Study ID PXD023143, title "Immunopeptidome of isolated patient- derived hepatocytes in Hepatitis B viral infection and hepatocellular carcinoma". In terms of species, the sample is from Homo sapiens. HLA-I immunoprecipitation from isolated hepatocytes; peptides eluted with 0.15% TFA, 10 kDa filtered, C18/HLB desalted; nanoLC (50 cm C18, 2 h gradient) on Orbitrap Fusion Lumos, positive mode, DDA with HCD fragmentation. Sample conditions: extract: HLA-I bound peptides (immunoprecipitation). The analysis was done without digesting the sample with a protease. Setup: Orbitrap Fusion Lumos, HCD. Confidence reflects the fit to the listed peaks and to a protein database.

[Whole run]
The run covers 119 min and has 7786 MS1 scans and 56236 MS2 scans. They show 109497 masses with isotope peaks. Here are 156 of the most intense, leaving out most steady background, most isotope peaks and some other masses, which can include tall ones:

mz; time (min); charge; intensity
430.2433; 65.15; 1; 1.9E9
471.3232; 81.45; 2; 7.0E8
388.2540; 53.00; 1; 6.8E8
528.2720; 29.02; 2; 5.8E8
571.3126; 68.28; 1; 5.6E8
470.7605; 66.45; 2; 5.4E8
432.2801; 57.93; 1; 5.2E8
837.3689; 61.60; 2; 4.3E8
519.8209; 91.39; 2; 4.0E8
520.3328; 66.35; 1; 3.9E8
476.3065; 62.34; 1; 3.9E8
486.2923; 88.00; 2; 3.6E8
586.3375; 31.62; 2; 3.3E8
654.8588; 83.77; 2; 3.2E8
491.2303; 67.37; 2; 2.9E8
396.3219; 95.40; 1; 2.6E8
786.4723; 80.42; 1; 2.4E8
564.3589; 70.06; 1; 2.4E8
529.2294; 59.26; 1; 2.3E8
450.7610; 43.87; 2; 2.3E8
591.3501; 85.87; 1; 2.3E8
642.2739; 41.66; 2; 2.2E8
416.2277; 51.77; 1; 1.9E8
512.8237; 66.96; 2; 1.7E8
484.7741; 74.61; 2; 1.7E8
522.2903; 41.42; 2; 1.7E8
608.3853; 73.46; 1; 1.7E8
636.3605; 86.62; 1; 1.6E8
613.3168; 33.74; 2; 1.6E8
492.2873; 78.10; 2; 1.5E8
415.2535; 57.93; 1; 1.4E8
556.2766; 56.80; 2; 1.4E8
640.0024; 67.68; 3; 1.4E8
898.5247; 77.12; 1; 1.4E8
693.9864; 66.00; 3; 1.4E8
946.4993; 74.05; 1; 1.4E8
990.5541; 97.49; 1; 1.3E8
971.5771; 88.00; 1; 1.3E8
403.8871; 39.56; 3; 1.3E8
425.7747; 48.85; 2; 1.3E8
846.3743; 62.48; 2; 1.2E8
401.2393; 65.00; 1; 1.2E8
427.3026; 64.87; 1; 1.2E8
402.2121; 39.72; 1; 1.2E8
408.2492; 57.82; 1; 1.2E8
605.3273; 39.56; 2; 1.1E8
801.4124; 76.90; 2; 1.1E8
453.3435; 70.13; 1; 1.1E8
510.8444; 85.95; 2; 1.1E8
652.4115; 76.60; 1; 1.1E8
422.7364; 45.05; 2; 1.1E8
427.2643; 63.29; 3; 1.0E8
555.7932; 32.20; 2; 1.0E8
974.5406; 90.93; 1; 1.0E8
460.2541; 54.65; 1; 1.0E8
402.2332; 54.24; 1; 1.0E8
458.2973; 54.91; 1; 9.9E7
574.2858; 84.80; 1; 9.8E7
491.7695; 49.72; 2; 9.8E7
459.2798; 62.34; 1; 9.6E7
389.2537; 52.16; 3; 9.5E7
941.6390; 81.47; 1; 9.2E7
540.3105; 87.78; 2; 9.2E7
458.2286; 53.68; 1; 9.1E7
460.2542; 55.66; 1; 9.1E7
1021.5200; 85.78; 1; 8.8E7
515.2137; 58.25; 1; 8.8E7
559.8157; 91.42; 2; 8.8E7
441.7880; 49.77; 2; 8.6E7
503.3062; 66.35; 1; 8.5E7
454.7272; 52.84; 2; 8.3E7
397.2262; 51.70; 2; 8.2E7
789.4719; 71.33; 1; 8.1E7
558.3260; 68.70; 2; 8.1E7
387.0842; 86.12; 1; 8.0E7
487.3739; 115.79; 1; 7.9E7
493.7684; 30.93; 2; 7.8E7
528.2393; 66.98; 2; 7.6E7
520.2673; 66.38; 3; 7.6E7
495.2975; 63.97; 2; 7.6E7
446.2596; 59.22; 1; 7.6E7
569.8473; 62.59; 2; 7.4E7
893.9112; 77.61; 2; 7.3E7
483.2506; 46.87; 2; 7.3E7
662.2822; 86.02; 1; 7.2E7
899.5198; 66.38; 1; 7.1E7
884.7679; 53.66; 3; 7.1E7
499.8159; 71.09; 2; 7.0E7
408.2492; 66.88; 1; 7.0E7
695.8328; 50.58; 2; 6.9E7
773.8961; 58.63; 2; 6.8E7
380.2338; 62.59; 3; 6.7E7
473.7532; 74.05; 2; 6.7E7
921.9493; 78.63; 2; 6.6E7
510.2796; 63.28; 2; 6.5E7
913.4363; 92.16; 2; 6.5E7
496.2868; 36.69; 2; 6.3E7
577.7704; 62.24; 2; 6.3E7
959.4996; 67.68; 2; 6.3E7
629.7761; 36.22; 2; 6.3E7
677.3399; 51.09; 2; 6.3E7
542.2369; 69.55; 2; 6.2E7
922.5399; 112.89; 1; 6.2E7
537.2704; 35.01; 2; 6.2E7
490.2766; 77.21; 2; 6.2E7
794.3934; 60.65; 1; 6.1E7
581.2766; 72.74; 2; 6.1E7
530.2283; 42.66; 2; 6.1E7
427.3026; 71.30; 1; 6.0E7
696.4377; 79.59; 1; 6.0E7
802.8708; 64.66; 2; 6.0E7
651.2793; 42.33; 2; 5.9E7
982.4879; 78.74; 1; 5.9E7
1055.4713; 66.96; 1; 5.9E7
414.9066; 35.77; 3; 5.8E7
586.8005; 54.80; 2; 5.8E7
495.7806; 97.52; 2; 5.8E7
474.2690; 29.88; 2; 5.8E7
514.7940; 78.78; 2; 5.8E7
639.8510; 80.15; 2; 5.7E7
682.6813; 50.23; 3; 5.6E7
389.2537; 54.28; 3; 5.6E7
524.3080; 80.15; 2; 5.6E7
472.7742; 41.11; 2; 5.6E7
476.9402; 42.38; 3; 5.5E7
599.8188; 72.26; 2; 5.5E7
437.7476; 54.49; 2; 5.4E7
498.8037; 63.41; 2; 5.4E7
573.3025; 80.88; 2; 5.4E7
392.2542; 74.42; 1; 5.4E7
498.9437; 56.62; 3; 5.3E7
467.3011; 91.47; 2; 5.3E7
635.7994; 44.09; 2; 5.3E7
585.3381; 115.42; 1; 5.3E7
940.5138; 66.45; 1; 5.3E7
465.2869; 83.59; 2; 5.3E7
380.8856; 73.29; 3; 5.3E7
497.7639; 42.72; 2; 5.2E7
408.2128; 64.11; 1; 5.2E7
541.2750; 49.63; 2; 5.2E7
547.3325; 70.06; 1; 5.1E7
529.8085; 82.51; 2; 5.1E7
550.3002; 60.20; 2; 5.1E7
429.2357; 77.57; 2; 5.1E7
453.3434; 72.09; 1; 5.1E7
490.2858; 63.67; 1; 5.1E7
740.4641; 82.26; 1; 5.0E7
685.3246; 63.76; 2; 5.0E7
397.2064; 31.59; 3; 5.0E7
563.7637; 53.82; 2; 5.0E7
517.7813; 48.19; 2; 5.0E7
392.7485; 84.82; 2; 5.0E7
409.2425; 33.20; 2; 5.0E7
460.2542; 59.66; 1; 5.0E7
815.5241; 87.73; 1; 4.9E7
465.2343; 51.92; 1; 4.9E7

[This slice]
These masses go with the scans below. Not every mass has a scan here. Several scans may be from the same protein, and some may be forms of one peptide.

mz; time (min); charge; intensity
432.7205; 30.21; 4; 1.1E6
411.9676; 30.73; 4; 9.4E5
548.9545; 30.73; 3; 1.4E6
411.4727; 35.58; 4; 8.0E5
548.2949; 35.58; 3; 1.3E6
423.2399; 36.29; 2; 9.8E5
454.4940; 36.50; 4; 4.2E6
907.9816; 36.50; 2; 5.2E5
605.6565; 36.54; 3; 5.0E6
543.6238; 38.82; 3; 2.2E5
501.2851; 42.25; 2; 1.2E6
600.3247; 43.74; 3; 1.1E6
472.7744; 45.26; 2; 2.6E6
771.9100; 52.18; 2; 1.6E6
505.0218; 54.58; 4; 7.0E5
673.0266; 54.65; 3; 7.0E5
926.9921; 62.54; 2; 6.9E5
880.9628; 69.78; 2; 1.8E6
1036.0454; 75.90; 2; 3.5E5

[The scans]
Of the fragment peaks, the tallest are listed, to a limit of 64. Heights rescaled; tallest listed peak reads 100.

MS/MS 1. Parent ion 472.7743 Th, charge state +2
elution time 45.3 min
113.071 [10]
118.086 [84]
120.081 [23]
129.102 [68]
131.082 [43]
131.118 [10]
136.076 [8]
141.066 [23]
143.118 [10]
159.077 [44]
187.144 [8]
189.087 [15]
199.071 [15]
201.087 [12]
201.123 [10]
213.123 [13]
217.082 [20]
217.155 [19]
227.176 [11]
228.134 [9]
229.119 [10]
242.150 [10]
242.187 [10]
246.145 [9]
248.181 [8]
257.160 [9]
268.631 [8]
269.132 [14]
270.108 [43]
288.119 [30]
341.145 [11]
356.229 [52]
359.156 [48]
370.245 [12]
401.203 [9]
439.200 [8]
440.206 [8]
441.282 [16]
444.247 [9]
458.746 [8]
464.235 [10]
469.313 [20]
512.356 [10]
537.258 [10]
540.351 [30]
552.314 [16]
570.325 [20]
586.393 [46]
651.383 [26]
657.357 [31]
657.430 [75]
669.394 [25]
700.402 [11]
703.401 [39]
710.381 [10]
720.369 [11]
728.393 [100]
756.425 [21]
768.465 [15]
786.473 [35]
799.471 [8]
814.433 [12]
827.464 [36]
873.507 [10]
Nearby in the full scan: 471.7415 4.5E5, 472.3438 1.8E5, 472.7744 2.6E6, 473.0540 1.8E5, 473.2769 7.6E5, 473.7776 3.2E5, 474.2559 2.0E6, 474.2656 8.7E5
Sequences that fit:
1) ASEAIKGAVV	99%
Source protein: Stress-70 protein, mitochondrial (HSPA9, P38646)
Peak assignments: 118.09 is y1 | 131.08 is a2 | 141.07 is b2-H2O | 159.08 is b2 | 189.09 is internal-SE-CO | 199.07 is internal-SE-H2O | 201.09 is internal-EA | 217.08 is internal-SE | 217.16 is y2 | 228.13 is internal-GAV | 242.19 is internal-IK | 257.16 is internal-KGA | 270.11 is b3-H2O | 288.12 is b3 | 341.15 is b4-H2O | 356.23 is internal-KGAV | 359.16 is b4 | 370.25 is internal-AIKG | 401.20 is internal-SEAI | 586.39 is y6 | 657.36 is b7 | 657.43 is y7 | 700.40 is a8 | 710.38 is b8-H2O | 728.39 is b8 | 768.47 is y8-H2O | 786.47 is y8 | 799.47 is a9 | 827.46 is b9 | 873.51 is y9

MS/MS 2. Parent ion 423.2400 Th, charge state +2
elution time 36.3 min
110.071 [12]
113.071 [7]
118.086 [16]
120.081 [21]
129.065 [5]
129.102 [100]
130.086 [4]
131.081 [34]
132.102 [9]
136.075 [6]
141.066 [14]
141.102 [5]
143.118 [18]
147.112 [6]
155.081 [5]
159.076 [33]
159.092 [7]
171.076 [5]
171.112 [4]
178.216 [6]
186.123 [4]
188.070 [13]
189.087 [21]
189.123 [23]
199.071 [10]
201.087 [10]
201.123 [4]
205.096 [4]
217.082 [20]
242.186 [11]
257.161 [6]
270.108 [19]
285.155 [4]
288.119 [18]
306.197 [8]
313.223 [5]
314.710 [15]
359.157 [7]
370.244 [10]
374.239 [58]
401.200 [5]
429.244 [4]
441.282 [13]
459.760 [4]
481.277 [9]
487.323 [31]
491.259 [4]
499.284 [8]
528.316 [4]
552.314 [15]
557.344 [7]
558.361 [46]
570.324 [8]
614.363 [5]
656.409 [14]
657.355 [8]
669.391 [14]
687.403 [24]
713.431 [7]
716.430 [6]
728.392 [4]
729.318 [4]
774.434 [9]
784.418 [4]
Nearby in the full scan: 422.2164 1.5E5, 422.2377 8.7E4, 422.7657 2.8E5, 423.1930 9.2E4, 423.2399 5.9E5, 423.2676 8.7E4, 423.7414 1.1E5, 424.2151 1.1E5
Relative to scan 1, this peptide measures about 99.07 Da lighter. Shared peaks include scan 1's b2, b3, b4, b7, b8 and y1. Shifted by that mass: that scan's y6 to 487.32 (y5 here), y7 to 558.36 (y6 here), y8 to 687.40 (y7 here), y9 to 774.43 (y8 here).
Sequences that fit:
1) ASEAIKGAV	99%
Source protein: Stress-70 protein, mitochondrial (HSPA9, P38646)
Peak assignments: 118.09 is y1 | 129.07 is internal-GA | 131.08 is a2 | 141.07 is b2-H2O | 159.08 is b2 | 171.11 is y2-H2O | 186.12 is internal-KG | 189.09 is internal-SE-CO | 189.12 is y2 | 199.07 is internal-SE-H2O | 201.09 is internal-EA | 217.08 is internal-SE | 242.19 is internal-IK | 257.16 is internal-KGA | 270.11 is b3-H2O | 288.12 is b3 | 313.22 is internal-AIK | 359.16 is b4 | 370.24 is internal-AIKG | 374.24 is y4 | 401.20 is internal-SEAI | 487.32 is y5 | 558.36 is y6 | 657.36 is b7 | 669.39 is y7-H2O | 687.40 is y7 | 728.39 is b8 | 774.43 is y8

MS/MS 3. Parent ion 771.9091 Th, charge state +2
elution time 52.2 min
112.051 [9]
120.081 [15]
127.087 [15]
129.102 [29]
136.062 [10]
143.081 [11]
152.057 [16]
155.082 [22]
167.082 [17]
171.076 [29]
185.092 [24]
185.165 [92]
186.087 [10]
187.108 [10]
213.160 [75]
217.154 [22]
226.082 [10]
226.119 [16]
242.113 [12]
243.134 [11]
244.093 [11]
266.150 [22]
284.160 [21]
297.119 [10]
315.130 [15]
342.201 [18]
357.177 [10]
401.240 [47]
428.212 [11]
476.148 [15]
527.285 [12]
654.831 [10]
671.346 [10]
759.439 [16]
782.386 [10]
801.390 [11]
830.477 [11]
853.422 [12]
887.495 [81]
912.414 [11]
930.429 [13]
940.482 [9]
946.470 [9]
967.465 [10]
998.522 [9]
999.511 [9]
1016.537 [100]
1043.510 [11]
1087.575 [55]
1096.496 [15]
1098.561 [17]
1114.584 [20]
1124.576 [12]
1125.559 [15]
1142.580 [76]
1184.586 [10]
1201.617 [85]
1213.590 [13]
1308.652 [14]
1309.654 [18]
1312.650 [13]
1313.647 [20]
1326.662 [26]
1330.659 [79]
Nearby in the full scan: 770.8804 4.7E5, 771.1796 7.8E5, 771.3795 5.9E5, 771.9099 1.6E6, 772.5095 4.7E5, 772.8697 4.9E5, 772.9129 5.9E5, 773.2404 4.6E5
Sequences that fit:
1) VLENAEGARTTPSVV	99%
Source protein: Stress-70 protein, mitochondrial (HSPA9, P38646)
Peak assignments: 167.08 is internal-PS-H2O | 185.09 is internal-PS | 185.17 is a2 | 186.09 is internal-NA | 187.11 is internal-SV | 213.16 is b2 | 217.15 is y2 | 226.08 is internal-EN-H2O | 243.13 is internal-LE | 244.09 is internal-EN | 266.15 is internal-PSV-H2O | 284.16 is internal-PSV | 297.12 is internal-ENA-H2O | 315.13 is internal-ENA | 342.20 is b3 | 357.18 is internal-LEN | 401.24 is y4 | 428.21 is internal-LENA | 527.29 is b5 | 654.83 is b13-H2O++ | 759.44 is y7 | 830.48 is y8 | 887.50 is y9 | 940.48 is b9 | 998.52 is y10-H2O | 999.51 is y10-NH3 | 1016.54 is y10 | 1087.58 is y11 | 1114.58 is a11 | 1124.58 is b11-H2O | 1125.56 is b11-NH3 | 1142.58 is b11 | 1184.59 is y12-NH3 | 1201.62 is y12 | 1308.65 is b13-H2O | 1309.65 is b13-H2O isotope | 1312.65 is y13-H2O | 1313.65 is y13-H2O isotope | 1326.66 is b13 | 1330.66 is y13

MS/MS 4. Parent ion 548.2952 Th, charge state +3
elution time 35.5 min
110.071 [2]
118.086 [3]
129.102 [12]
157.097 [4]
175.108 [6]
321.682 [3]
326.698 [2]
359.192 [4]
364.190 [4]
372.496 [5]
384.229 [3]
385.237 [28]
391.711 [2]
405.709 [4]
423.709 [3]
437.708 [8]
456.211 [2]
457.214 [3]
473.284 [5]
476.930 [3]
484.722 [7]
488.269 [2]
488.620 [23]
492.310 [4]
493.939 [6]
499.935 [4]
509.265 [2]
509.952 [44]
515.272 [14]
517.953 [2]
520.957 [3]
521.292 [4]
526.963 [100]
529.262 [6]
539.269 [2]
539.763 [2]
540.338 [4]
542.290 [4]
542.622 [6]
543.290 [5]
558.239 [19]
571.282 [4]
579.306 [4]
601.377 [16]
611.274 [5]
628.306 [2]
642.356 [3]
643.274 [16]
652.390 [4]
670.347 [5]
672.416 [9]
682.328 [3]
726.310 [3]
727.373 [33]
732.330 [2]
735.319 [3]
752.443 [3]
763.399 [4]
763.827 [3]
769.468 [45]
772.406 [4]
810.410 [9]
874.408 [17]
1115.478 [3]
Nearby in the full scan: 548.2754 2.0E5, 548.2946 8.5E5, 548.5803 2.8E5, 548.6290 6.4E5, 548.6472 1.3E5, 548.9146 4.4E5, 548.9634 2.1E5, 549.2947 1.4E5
Sequences that fit:
1) DGERLVGM[+15.9949]PAKRQAV	99%
Source protein: Stress-70 protein, mitochondrial (HSPA9, P38646)
Peak assignments: 118.09 is y1 | 364.19 is b7++ | 385.24 is y7++ | 437.71 is b8++ | 473.28 is y4 | 509.95 is y14+++ | 526.96 is prec-CH4SO+++ | 542.29 is prec-H2O+++ | 542.62 is prec-NH3+++ | 543.29 is a5 | 571.28 is b5 | 601.38 is y5 | 642.36 is a6 | 652.39 is internal-PAKRQA | 670.35 is b6 | 672.42 is y6 | 727.37 is b7 | 752.44 is y7-NH3 | 763.40 is b14++ | 769.47 is y7 | 810.41 is b8-CH4SO | 874.41 is b8

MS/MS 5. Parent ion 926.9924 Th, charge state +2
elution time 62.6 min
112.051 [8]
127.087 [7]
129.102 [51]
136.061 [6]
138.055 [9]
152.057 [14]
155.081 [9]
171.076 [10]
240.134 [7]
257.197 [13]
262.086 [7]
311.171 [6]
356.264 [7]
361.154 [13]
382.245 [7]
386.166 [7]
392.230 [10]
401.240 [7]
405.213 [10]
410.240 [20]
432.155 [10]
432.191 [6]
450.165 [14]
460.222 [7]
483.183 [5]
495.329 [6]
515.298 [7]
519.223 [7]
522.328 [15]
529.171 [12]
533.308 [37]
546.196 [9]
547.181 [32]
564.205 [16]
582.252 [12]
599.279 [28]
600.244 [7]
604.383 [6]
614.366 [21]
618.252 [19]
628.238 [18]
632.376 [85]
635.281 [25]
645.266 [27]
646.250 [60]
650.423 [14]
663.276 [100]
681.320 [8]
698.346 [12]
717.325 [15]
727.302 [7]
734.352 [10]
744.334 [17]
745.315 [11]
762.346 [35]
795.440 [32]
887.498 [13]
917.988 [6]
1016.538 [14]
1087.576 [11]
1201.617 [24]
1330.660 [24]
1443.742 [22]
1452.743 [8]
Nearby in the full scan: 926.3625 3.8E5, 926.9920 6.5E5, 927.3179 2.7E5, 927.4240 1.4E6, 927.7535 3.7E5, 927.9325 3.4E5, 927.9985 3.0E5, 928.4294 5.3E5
Compared with scan 3, this peptide measures about 310.17 Da heavier. Shared peaks include that scan's y4, y9, y10, y11, y12 and y13. Shifted by that mass: scan 3's b11 to 1452.74 (b14 here).
Sequences that fit:
1) [-17.0265]-QAKVLENAEGARTTPSVV	90%
Source protein: Stress-70 protein, mitochondrial (HSPA9, P38646)
Peak assignments: 155.08 is a2 | 311.17 is b3 | 382.25 is a4 | 392.23 is b4-H2O | 401.24 is y4 | 410.24 is b4 | 887.50 is y9 | 917.99 is prec-H2O++ | 1016.54 is y10 | 1087.58 is y11 | 1201.62 is y12 | 1330.66 is y13 | 1443.74 is y14 | 1452.74 is b14

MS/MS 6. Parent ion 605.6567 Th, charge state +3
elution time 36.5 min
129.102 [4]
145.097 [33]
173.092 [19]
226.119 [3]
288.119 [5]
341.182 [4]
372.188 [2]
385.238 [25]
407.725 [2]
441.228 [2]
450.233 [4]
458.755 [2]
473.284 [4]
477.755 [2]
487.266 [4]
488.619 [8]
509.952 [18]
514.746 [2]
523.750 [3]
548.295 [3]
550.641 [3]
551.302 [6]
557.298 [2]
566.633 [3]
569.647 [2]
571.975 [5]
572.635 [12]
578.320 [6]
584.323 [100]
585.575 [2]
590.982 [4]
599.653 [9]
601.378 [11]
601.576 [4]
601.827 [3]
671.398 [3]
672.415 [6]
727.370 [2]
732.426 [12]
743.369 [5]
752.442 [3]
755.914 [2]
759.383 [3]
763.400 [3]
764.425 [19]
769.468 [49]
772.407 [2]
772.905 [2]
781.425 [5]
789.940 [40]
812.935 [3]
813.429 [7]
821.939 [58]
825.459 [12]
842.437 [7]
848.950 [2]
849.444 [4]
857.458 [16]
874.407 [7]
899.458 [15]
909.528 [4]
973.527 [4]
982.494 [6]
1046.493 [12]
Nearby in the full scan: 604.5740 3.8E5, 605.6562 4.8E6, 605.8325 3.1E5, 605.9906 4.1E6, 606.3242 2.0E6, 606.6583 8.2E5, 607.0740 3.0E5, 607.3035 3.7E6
Relative to scan 4, the neutral mass is about 172.08 Da heavier. Shared peaks include that scan's y4, y5, y6, y7, y7++ and y14+++. Shifted by that mass, divided by the ion's charge: that scan's b5 to 743.37 (b7 here), b6 to 842.44 (b8 here), b7 to 899.46 (b9 here), b7++ to 450.23 (b9++ here), b8 to 1046.49 (b10 here).
Sequences that fit:
1) TADGERLVGM[+15.9949]PAKRQAV	99%
Source protein: Stress-70 protein, mitochondrial (HSPA9, P38646)
Peak assignments: 145.10 is a2 | 173.09 is b2 | 288.12 is b3 | 372.19 is b7++ | 385.24 is y7++ | 441.23 is b9-H2O++ | 450.23 is b9++ | 458.76 is y8++ | 473.28 is y4 | 487.27 is y9++ | 509.95 is y14+++ | 514.75 is b10-H2O++ | 523.75 is b10++ | 548.30 is y15+++ | 571.98 is y16+++ | 584.32 is prec-CH4SO+++ | 599.65 is prec-H2O+++ | 601.38 is y5 | 671.40 is y12++ | 672.42 is y6 | 732.43 is y14-CH4SO++ | 743.37 is b7 | 752.44 is y7-NH3 | 755.91 is y14-NH3++ | 764.43 is y14++ | 769.47 is y7 | 789.94 is y15-CH4SO++ | 812.94 is y15-H2O++ | 813.43 is y15-NH3++ | 821.94 is y15++ | 825.46 is y16-CH4SO++ | 842.44 is b8 | 848.95 is y16-NH3++ | 849.44 is b16++ | 857.46 is y16++ | 899.46 is b9 | 909.53 is y9-CH4SO | 973.53 is y9 | 982.49 is b10-CH4SO | 1046.49 is b10

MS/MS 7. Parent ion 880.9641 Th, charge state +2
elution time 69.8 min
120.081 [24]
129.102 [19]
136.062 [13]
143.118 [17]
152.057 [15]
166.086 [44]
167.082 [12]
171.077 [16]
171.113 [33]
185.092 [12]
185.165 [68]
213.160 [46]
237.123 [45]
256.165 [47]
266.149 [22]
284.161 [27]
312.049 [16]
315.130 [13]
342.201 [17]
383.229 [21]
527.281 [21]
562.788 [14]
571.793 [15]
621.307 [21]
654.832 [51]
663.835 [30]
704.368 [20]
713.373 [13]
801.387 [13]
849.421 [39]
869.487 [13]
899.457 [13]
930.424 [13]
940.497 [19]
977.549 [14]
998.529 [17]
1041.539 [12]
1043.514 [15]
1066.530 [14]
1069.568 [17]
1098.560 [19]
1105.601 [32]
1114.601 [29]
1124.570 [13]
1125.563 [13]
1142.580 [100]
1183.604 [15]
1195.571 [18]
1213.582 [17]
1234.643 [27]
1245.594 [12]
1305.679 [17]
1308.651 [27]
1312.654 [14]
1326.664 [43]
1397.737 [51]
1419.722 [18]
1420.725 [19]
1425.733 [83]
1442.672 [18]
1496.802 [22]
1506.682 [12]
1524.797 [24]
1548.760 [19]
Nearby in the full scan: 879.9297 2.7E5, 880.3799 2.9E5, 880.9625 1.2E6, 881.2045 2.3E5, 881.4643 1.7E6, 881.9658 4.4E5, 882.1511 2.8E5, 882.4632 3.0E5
Relative to scan 3, this peptide measures about 218.11 Da heavier. Shared peaks include that scan's b2, b3, b5, b11 and b13. Shifted by that mass: that scan's y7 to 977.55 (y9 here), y9 to 1105.60 (y11 here), y10 to 1234.64 (y12 here), y11 to 1305.68 (y13 here), y12 to 1419.72 (y14 here).
Sequences that fit:
1) VLENAEGARTTPSVVAF	99%
Source protein: Stress-70 protein, mitochondrial (HSPA9, P38646)
Peak assignments: 120.08 is immonium F | 143.12 is internal-VA-CO | 166.09 is y1 | 167.08 is internal-PS-H2O | 171.11 is internal-VA | 185.09 is internal-PS | 185.17 is a2 | 213.16 is b2 | 237.12 is y2 | 266.15 is internal-PSV-H2O | 284.16 is internal-PSV | 315.13 is internal-ENA | 342.20 is b3 | 383.23 is internal-PSVV | 527.28 is b5 | 562.79 is b11-H2O++ | 571.79 is b11++ | 654.83 is b13-H2O++ | 663.84 is b13++ | 704.37 is b14-H2O++ | 713.37 is b14++ | 977.55 is y9 | 1041.54 is b10 | 1105.60 is y11 | 1124.57 is b11-H2O | 1125.56 is b11-NH3 | 1142.58 is b11 | 1234.64 is y12 | 1305.68 is y13 | 1308.65 is b13-H2O | 1326.66 is b13 | 1397.74 is a14 | 1419.72 is y14 | 1420.73 is y14 isotope | 1425.73 is b14 | 1496.80 is a15 | 1524.80 is b15 | 1548.76 is y15

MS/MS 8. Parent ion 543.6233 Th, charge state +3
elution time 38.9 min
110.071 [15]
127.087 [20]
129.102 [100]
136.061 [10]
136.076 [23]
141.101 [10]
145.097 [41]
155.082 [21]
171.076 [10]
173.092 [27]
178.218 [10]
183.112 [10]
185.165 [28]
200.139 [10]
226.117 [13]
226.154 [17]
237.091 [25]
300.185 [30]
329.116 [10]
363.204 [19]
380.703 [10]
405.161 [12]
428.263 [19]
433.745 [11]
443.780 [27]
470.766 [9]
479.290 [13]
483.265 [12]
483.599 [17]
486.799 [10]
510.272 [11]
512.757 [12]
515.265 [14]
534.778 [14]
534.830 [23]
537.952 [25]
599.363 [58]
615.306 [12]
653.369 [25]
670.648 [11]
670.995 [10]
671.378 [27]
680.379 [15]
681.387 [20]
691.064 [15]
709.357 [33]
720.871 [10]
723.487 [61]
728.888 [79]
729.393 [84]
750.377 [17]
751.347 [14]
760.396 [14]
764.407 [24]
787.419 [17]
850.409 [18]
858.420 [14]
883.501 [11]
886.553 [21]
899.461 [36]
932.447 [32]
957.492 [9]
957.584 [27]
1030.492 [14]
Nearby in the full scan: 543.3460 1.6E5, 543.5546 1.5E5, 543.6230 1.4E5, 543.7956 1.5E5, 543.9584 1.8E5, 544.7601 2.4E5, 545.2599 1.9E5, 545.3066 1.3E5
Against scan 6, this peptide measures about 186.10 Da lighter. Shared peaks include that scan's b2 and b9. Moved by the same mass, divided by the ion's charge: scan 6's y9 to 787.42 (y7 here), y14++ to 671.38 (y12++ here), y15++ to 728.89 (y13++ here), y16++ to 764.41 (y14++ here).
Sequences that fit:
1) TADGERLVGMPAKRQ	90%
Source protein: Stress-70 protein, mitochondrial (HSPA9, P38646)
Peak assignments: 145.10 is a2 | 155.08 is b2-H2O | 173.09 is b2 | 300.19 is y5++ | 537.95 is prec-NH3+++ | 599.36 is y5 | 671.38 is y12++ | 728.89 is y13++ | 729.39 is y13++ isotope | 764.41 is y14++ | 787.42 is y7 | 899.46 is b9 | 1030.49 is b10

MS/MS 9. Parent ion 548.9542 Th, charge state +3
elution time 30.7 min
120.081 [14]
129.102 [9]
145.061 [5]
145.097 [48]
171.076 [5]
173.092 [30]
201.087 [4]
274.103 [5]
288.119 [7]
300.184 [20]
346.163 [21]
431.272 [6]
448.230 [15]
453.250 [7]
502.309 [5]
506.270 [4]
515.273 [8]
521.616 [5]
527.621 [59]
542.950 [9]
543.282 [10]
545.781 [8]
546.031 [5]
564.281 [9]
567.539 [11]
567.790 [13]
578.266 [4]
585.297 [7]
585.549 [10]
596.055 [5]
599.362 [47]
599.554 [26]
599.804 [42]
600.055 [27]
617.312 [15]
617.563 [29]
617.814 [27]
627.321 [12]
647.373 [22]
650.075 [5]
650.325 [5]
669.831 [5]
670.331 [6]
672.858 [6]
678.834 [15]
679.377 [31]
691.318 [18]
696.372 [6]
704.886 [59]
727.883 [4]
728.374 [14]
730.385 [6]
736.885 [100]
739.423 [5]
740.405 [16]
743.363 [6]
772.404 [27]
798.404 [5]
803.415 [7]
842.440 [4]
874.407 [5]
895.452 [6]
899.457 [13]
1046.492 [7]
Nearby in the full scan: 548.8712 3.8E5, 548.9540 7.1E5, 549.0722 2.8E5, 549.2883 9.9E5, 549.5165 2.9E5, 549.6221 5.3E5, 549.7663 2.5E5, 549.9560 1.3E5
Relative to scan 8, the neutral mass is about 15.99 Da heavier. Shared peaks include scan 8's b2, b9, y5 and y5++. Shifted by that mass, divided by the ion's charge: that scan's b10 to 1046.49, y7 to 803.42, y12++ to 679.38, y13++ to 736.89, y14++ to 772.40.
Sequences that fit:
1) TADGERLVGM[+15.9949]PAKRQ	99%
Source protein: Stress-70 protein, mitochondrial (HSPA9, P38646)
Peak assignments: 145.10 is a2 | 173.09 is b2 | 288.12 is b3 | 300.18 is y5++ | 431.27 is y3 | 453.25 is y12+++ | 502.31 is y4 | 515.27 is y14+++ | 527.62 is prec-CH4SO+++ | 542.95 is prec-H2O+++ | 543.28 is prec-NH3+++ | 599.36 is y5 | 647.37 is y12-CH4SO++ | 679.38 is y12++ | 704.89 is y13-CH4SO++ | 727.88 is y13-H2O++ | 728.37 is y13-NH3++ | 736.89 is y13++ | 739.42 is y7-CH4SO | 740.41 is y14-CH4SO++ | 743.36 is b7 | 772.40 is y14++ | 803.42 is y7 | 842.44 is b8 | 899.46 is b9 | 1046.49 is b10

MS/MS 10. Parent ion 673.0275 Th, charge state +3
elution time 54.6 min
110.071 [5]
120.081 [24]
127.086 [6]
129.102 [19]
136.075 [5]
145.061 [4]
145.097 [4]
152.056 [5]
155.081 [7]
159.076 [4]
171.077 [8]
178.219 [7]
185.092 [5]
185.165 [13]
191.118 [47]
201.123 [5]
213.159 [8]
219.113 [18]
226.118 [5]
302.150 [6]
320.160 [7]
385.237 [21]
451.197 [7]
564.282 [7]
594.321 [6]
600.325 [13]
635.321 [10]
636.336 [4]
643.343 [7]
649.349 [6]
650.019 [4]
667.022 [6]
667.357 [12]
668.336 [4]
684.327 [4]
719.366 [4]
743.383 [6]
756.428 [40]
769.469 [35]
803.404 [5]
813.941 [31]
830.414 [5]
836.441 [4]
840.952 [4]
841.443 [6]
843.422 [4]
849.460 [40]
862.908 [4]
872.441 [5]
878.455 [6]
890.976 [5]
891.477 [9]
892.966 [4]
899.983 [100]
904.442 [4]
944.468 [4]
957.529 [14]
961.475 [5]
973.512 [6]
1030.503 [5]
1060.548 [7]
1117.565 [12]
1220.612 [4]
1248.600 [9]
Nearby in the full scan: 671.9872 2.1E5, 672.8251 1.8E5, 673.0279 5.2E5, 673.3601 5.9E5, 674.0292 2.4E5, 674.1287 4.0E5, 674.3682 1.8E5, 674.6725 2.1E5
Compared with scan 6, the neutral mass is about 202.11 Da heavier. Recurring here: scan 6's y7 and y7++. Moved by the same mass: scan 6's b10 to 1248.60 (b12 here).
Sequences that fit:
1) AFTADGERLVGMPAKRQAV	99%
Source protein: Stress-70 protein, mitochondrial (HSPA9, P38646)
Peak assignments: 120.08 is immonium F | 185.17 is internal-LV-CO | 191.12 is a2 | 213.16 is internal-LV | 219.11 is b2 | 302.15 is b3-H2O | 320.16 is b3 | 385.24 is y7++ | 600.33 is y17+++ | 649.35 is y18+++ | 667.02 is prec-H2O+++ | 667.36 is prec-NH3+++ | 756.43 is y14++ | 769.47 is y7 | 813.94 is y15++ | 840.95 is y16-NH3++ | 849.46 is y16++ | 890.98 is y17-H2O++ | 891.48 is y17-NH3++ | 899.98 is y17++ | 957.53 is y9 | 961.48 is b9 | 973.51 is y18++ | 1060.55 is b10 | 1117.57 is b11 | 1220.61 is a12 | 1248.60 is b12

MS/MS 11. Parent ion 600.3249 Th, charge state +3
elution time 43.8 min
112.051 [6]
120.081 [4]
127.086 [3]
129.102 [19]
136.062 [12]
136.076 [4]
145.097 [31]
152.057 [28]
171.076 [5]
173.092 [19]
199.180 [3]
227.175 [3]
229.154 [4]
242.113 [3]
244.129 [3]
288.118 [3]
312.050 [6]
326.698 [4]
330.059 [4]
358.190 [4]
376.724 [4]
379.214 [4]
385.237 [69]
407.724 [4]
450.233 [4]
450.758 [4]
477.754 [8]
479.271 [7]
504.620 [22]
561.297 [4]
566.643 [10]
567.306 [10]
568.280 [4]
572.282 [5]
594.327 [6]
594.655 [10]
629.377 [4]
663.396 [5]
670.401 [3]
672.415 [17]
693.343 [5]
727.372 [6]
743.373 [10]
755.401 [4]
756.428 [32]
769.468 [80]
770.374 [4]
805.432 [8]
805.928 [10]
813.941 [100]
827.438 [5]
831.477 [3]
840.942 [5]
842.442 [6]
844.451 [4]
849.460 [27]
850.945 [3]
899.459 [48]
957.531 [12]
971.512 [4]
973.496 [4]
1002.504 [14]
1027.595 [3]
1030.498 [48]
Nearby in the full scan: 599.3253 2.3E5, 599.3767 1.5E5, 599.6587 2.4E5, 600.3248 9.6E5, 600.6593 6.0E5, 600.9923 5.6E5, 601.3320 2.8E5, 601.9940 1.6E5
Compared with scan 6, the neutral mass is about 16.00 Da lighter. Recurring here: that scan's b3, b7, b8, b9, b9++, y6, y7 and y7++. Moved by the same mass, divided by the ion's charge: scan 6's b10 to 1030.50, y8++ to 450.76, y9 to 957.53, y9++ to 479.27, y12++ to 663.40.
Sequences that fit:
1) TADGERLVGMPAKRQAV	99%
Source protein: Stress-70 protein, mitochondrial (HSPA9, P38646)
Peak assignments: 145.10 is a2 | 173.09 is b2 | 288.12 is b3 | 376.72 is y7-NH3++ | 385.24 is y7++ | 450.23 is b9++ | 450.76 is y8++ | 479.27 is y9++ | 504.62 is y14+++ | 566.64 is y16+++ | 594.33 is prec-H2O+++ | 594.66 is prec-NH3+++ | 663.40 is y12++ | 672.42 is y6 | 743.37 is b7 | 756.43 is y14++ | 769.47 is y7 | 805.43 is y15-NH3++ | 805.93 is b15++ | 813.94 is y15++ | 840.94 is y16-NH3++ | 842.44 is b8 | 849.46 is y16++ | 899.46 is b9 | 957.53 is y9 | 1002.50 is a10 | 1030.50 is b10

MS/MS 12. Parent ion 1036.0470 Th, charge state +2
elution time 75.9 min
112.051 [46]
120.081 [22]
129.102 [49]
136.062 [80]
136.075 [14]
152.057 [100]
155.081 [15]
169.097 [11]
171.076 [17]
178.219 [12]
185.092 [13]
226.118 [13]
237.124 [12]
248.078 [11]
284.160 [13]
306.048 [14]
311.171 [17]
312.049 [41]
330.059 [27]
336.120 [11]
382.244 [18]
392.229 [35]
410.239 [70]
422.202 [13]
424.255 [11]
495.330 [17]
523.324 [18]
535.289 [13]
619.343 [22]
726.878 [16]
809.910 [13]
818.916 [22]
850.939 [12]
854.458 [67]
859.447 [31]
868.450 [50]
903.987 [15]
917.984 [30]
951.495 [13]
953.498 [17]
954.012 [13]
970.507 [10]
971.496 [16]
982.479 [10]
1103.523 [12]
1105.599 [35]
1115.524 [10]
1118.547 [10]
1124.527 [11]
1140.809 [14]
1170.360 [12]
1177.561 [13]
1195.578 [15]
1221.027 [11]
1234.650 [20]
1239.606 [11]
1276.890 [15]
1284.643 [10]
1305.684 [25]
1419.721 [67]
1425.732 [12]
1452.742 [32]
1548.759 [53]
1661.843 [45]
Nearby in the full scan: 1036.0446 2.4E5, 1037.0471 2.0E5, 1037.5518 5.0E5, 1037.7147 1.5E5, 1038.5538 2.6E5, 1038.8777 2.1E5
Against scan 5, this peptide measures about 218.11 Da heavier. The peaks in common include that scan's b3, b4 and b14. Shifted by that mass: that scan's y4 to 619.34 (y6 here), y9 to 1105.60 (y11 here), y10 to 1234.65 (y12 here), y11 to 1305.68 (y13 here), y12 to 1419.72 (y14 here).
Sequences that fit:
1) [-17.0265]-QAKVLENAEGARTTPSVVAF	99%
Source protein: Stress-70 protein, mitochondrial (HSPA9, P38646)
Peak assignments: 120.08 is immonium F | 155.08 is a2 | 185.09 is internal-PS | 237.12 is y2 | 284.16 is internal-PSV | 311.17 is b3 | 382.24 is a4 | 392.23 is b4-H2O | 410.24 is b4 | 495.33 is a5 | 523.32 is b5 | 619.34 is y6 | 726.88 is b14++ | 809.91 is b16-H2O++ | 818.92 is b16++ | 859.45 is b17-H2O++ | 868.45 is b17++ | 917.98 is b18++ | 953.50 is b19++ | 1105.60 is y11 | 1234.65 is y12 | 1305.68 is y13 | 1419.72 is y14 | 1452.74 is b14 | 1548.76 is y15 | 1661.84 is y16

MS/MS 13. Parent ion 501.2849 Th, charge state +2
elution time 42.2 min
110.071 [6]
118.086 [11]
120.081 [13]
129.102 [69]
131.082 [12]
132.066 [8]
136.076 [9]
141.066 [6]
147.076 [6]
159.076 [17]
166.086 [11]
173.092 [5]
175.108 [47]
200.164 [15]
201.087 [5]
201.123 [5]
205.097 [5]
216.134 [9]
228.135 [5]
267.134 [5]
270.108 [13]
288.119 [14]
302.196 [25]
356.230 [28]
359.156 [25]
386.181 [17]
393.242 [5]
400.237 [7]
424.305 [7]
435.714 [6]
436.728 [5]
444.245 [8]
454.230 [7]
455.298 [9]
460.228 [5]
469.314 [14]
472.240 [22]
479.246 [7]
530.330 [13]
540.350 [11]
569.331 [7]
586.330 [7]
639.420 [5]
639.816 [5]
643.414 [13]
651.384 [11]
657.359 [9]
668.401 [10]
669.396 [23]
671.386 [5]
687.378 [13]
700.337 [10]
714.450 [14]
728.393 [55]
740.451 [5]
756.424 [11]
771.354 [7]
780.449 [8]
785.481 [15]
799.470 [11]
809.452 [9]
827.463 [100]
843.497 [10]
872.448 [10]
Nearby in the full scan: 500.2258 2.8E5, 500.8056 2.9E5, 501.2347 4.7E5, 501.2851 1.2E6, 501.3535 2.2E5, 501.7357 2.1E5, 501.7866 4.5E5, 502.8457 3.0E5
Compared with scan 1, the neutral mass is about 57.02 Da heavier. Shared peaks include that scan's b2, b3, b4, b7, b8 and b9. Shifted by that mass: scan 1's y1 to 175.11 (y2 here), y6 to 643.41 (y7 here), y7 to 714.45 (y8 here), y8 to 843.50 (y9 here).
Sequences that fit:
1) ASEAIKGAVVG	99%
Source protein: Stress-70 protein, mitochondrial (HSPA9, P38646)
Peak assignments: 131.08 is a2 | 141.07 is b2-H2O | 159.08 is b2 | 173.09 is internal-EA-CO | 175.11 is y2 | 201.09 is internal-EA | 228.14 is internal-GAV | 270.11 is b3-H2O | 288.12 is b3 | 356.23 is internal-KGAV | 359.16 is b4 | 444.25 is a5 | 454.23 is b5-H2O | 472.24 is b5 | 530.33 is y6 | 643.41 is y7 | 657.36 is b7 | 714.45 is y8 | 728.39 is b8 | 799.47 is a9 | 809.45 is b9-H2O | 827.46 is b9 | 843.50 is y9

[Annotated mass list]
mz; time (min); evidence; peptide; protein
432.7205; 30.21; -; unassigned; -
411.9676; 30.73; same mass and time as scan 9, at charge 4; TADGERLVGM[+15.9949]PAKRQ; HSPA9
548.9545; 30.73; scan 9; TADGERLVGM[+15.9949]PAKRQ; HSPA9
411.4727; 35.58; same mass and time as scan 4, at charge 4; DGERLVGM[+15.9949]PAKRQAV; HSPA9
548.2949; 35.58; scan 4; DGERLVGM[+15.9949]PAKRQAV; HSPA9
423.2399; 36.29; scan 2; ASEAIKGAV; HSPA9
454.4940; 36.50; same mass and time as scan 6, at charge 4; TADGERLVGM[+15.9949]PAKRQAV; HSPA9
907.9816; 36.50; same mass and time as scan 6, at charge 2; TADGERLVGM[+15.9949]PAKRQAV; HSPA9
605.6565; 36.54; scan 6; TADGERLVGM[+15.9949]PAKRQAV; HSPA9
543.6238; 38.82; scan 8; TADGERLVGMPAKRQ; HSPA9
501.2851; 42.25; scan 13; ASEAIKGAVVG; HSPA9
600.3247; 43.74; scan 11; TADGERLVGMPAKRQAV; HSPA9
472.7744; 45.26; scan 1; ASEAIKGAVV; HSPA9
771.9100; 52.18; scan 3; VLENAEGARTTPSVV; HSPA9
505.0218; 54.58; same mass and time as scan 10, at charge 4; AFTADGERLVGMPAKRQAV; HSPA9
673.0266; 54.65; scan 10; AFTADGERLVGMPAKRQAV; HSPA9
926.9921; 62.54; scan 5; [-17.0265]-QAKVLENAEGARTTPSVV; HSPA9
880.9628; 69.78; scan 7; VLENAEGARTTPSVVAF; HSPA9
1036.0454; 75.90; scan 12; [-17.0265]-QAKVLENAEGARTTPSVVAF; HSPA9

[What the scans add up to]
- Scans 1, 2, 3, 4, 5, 6, 7, 8, 9, 10, 11, 12 and 13: 11 peptides of Stress-70 protein, mitochondrial (HSPA9, P38646). These scans cover residues 47-57 and 74-110 of its 679 residues.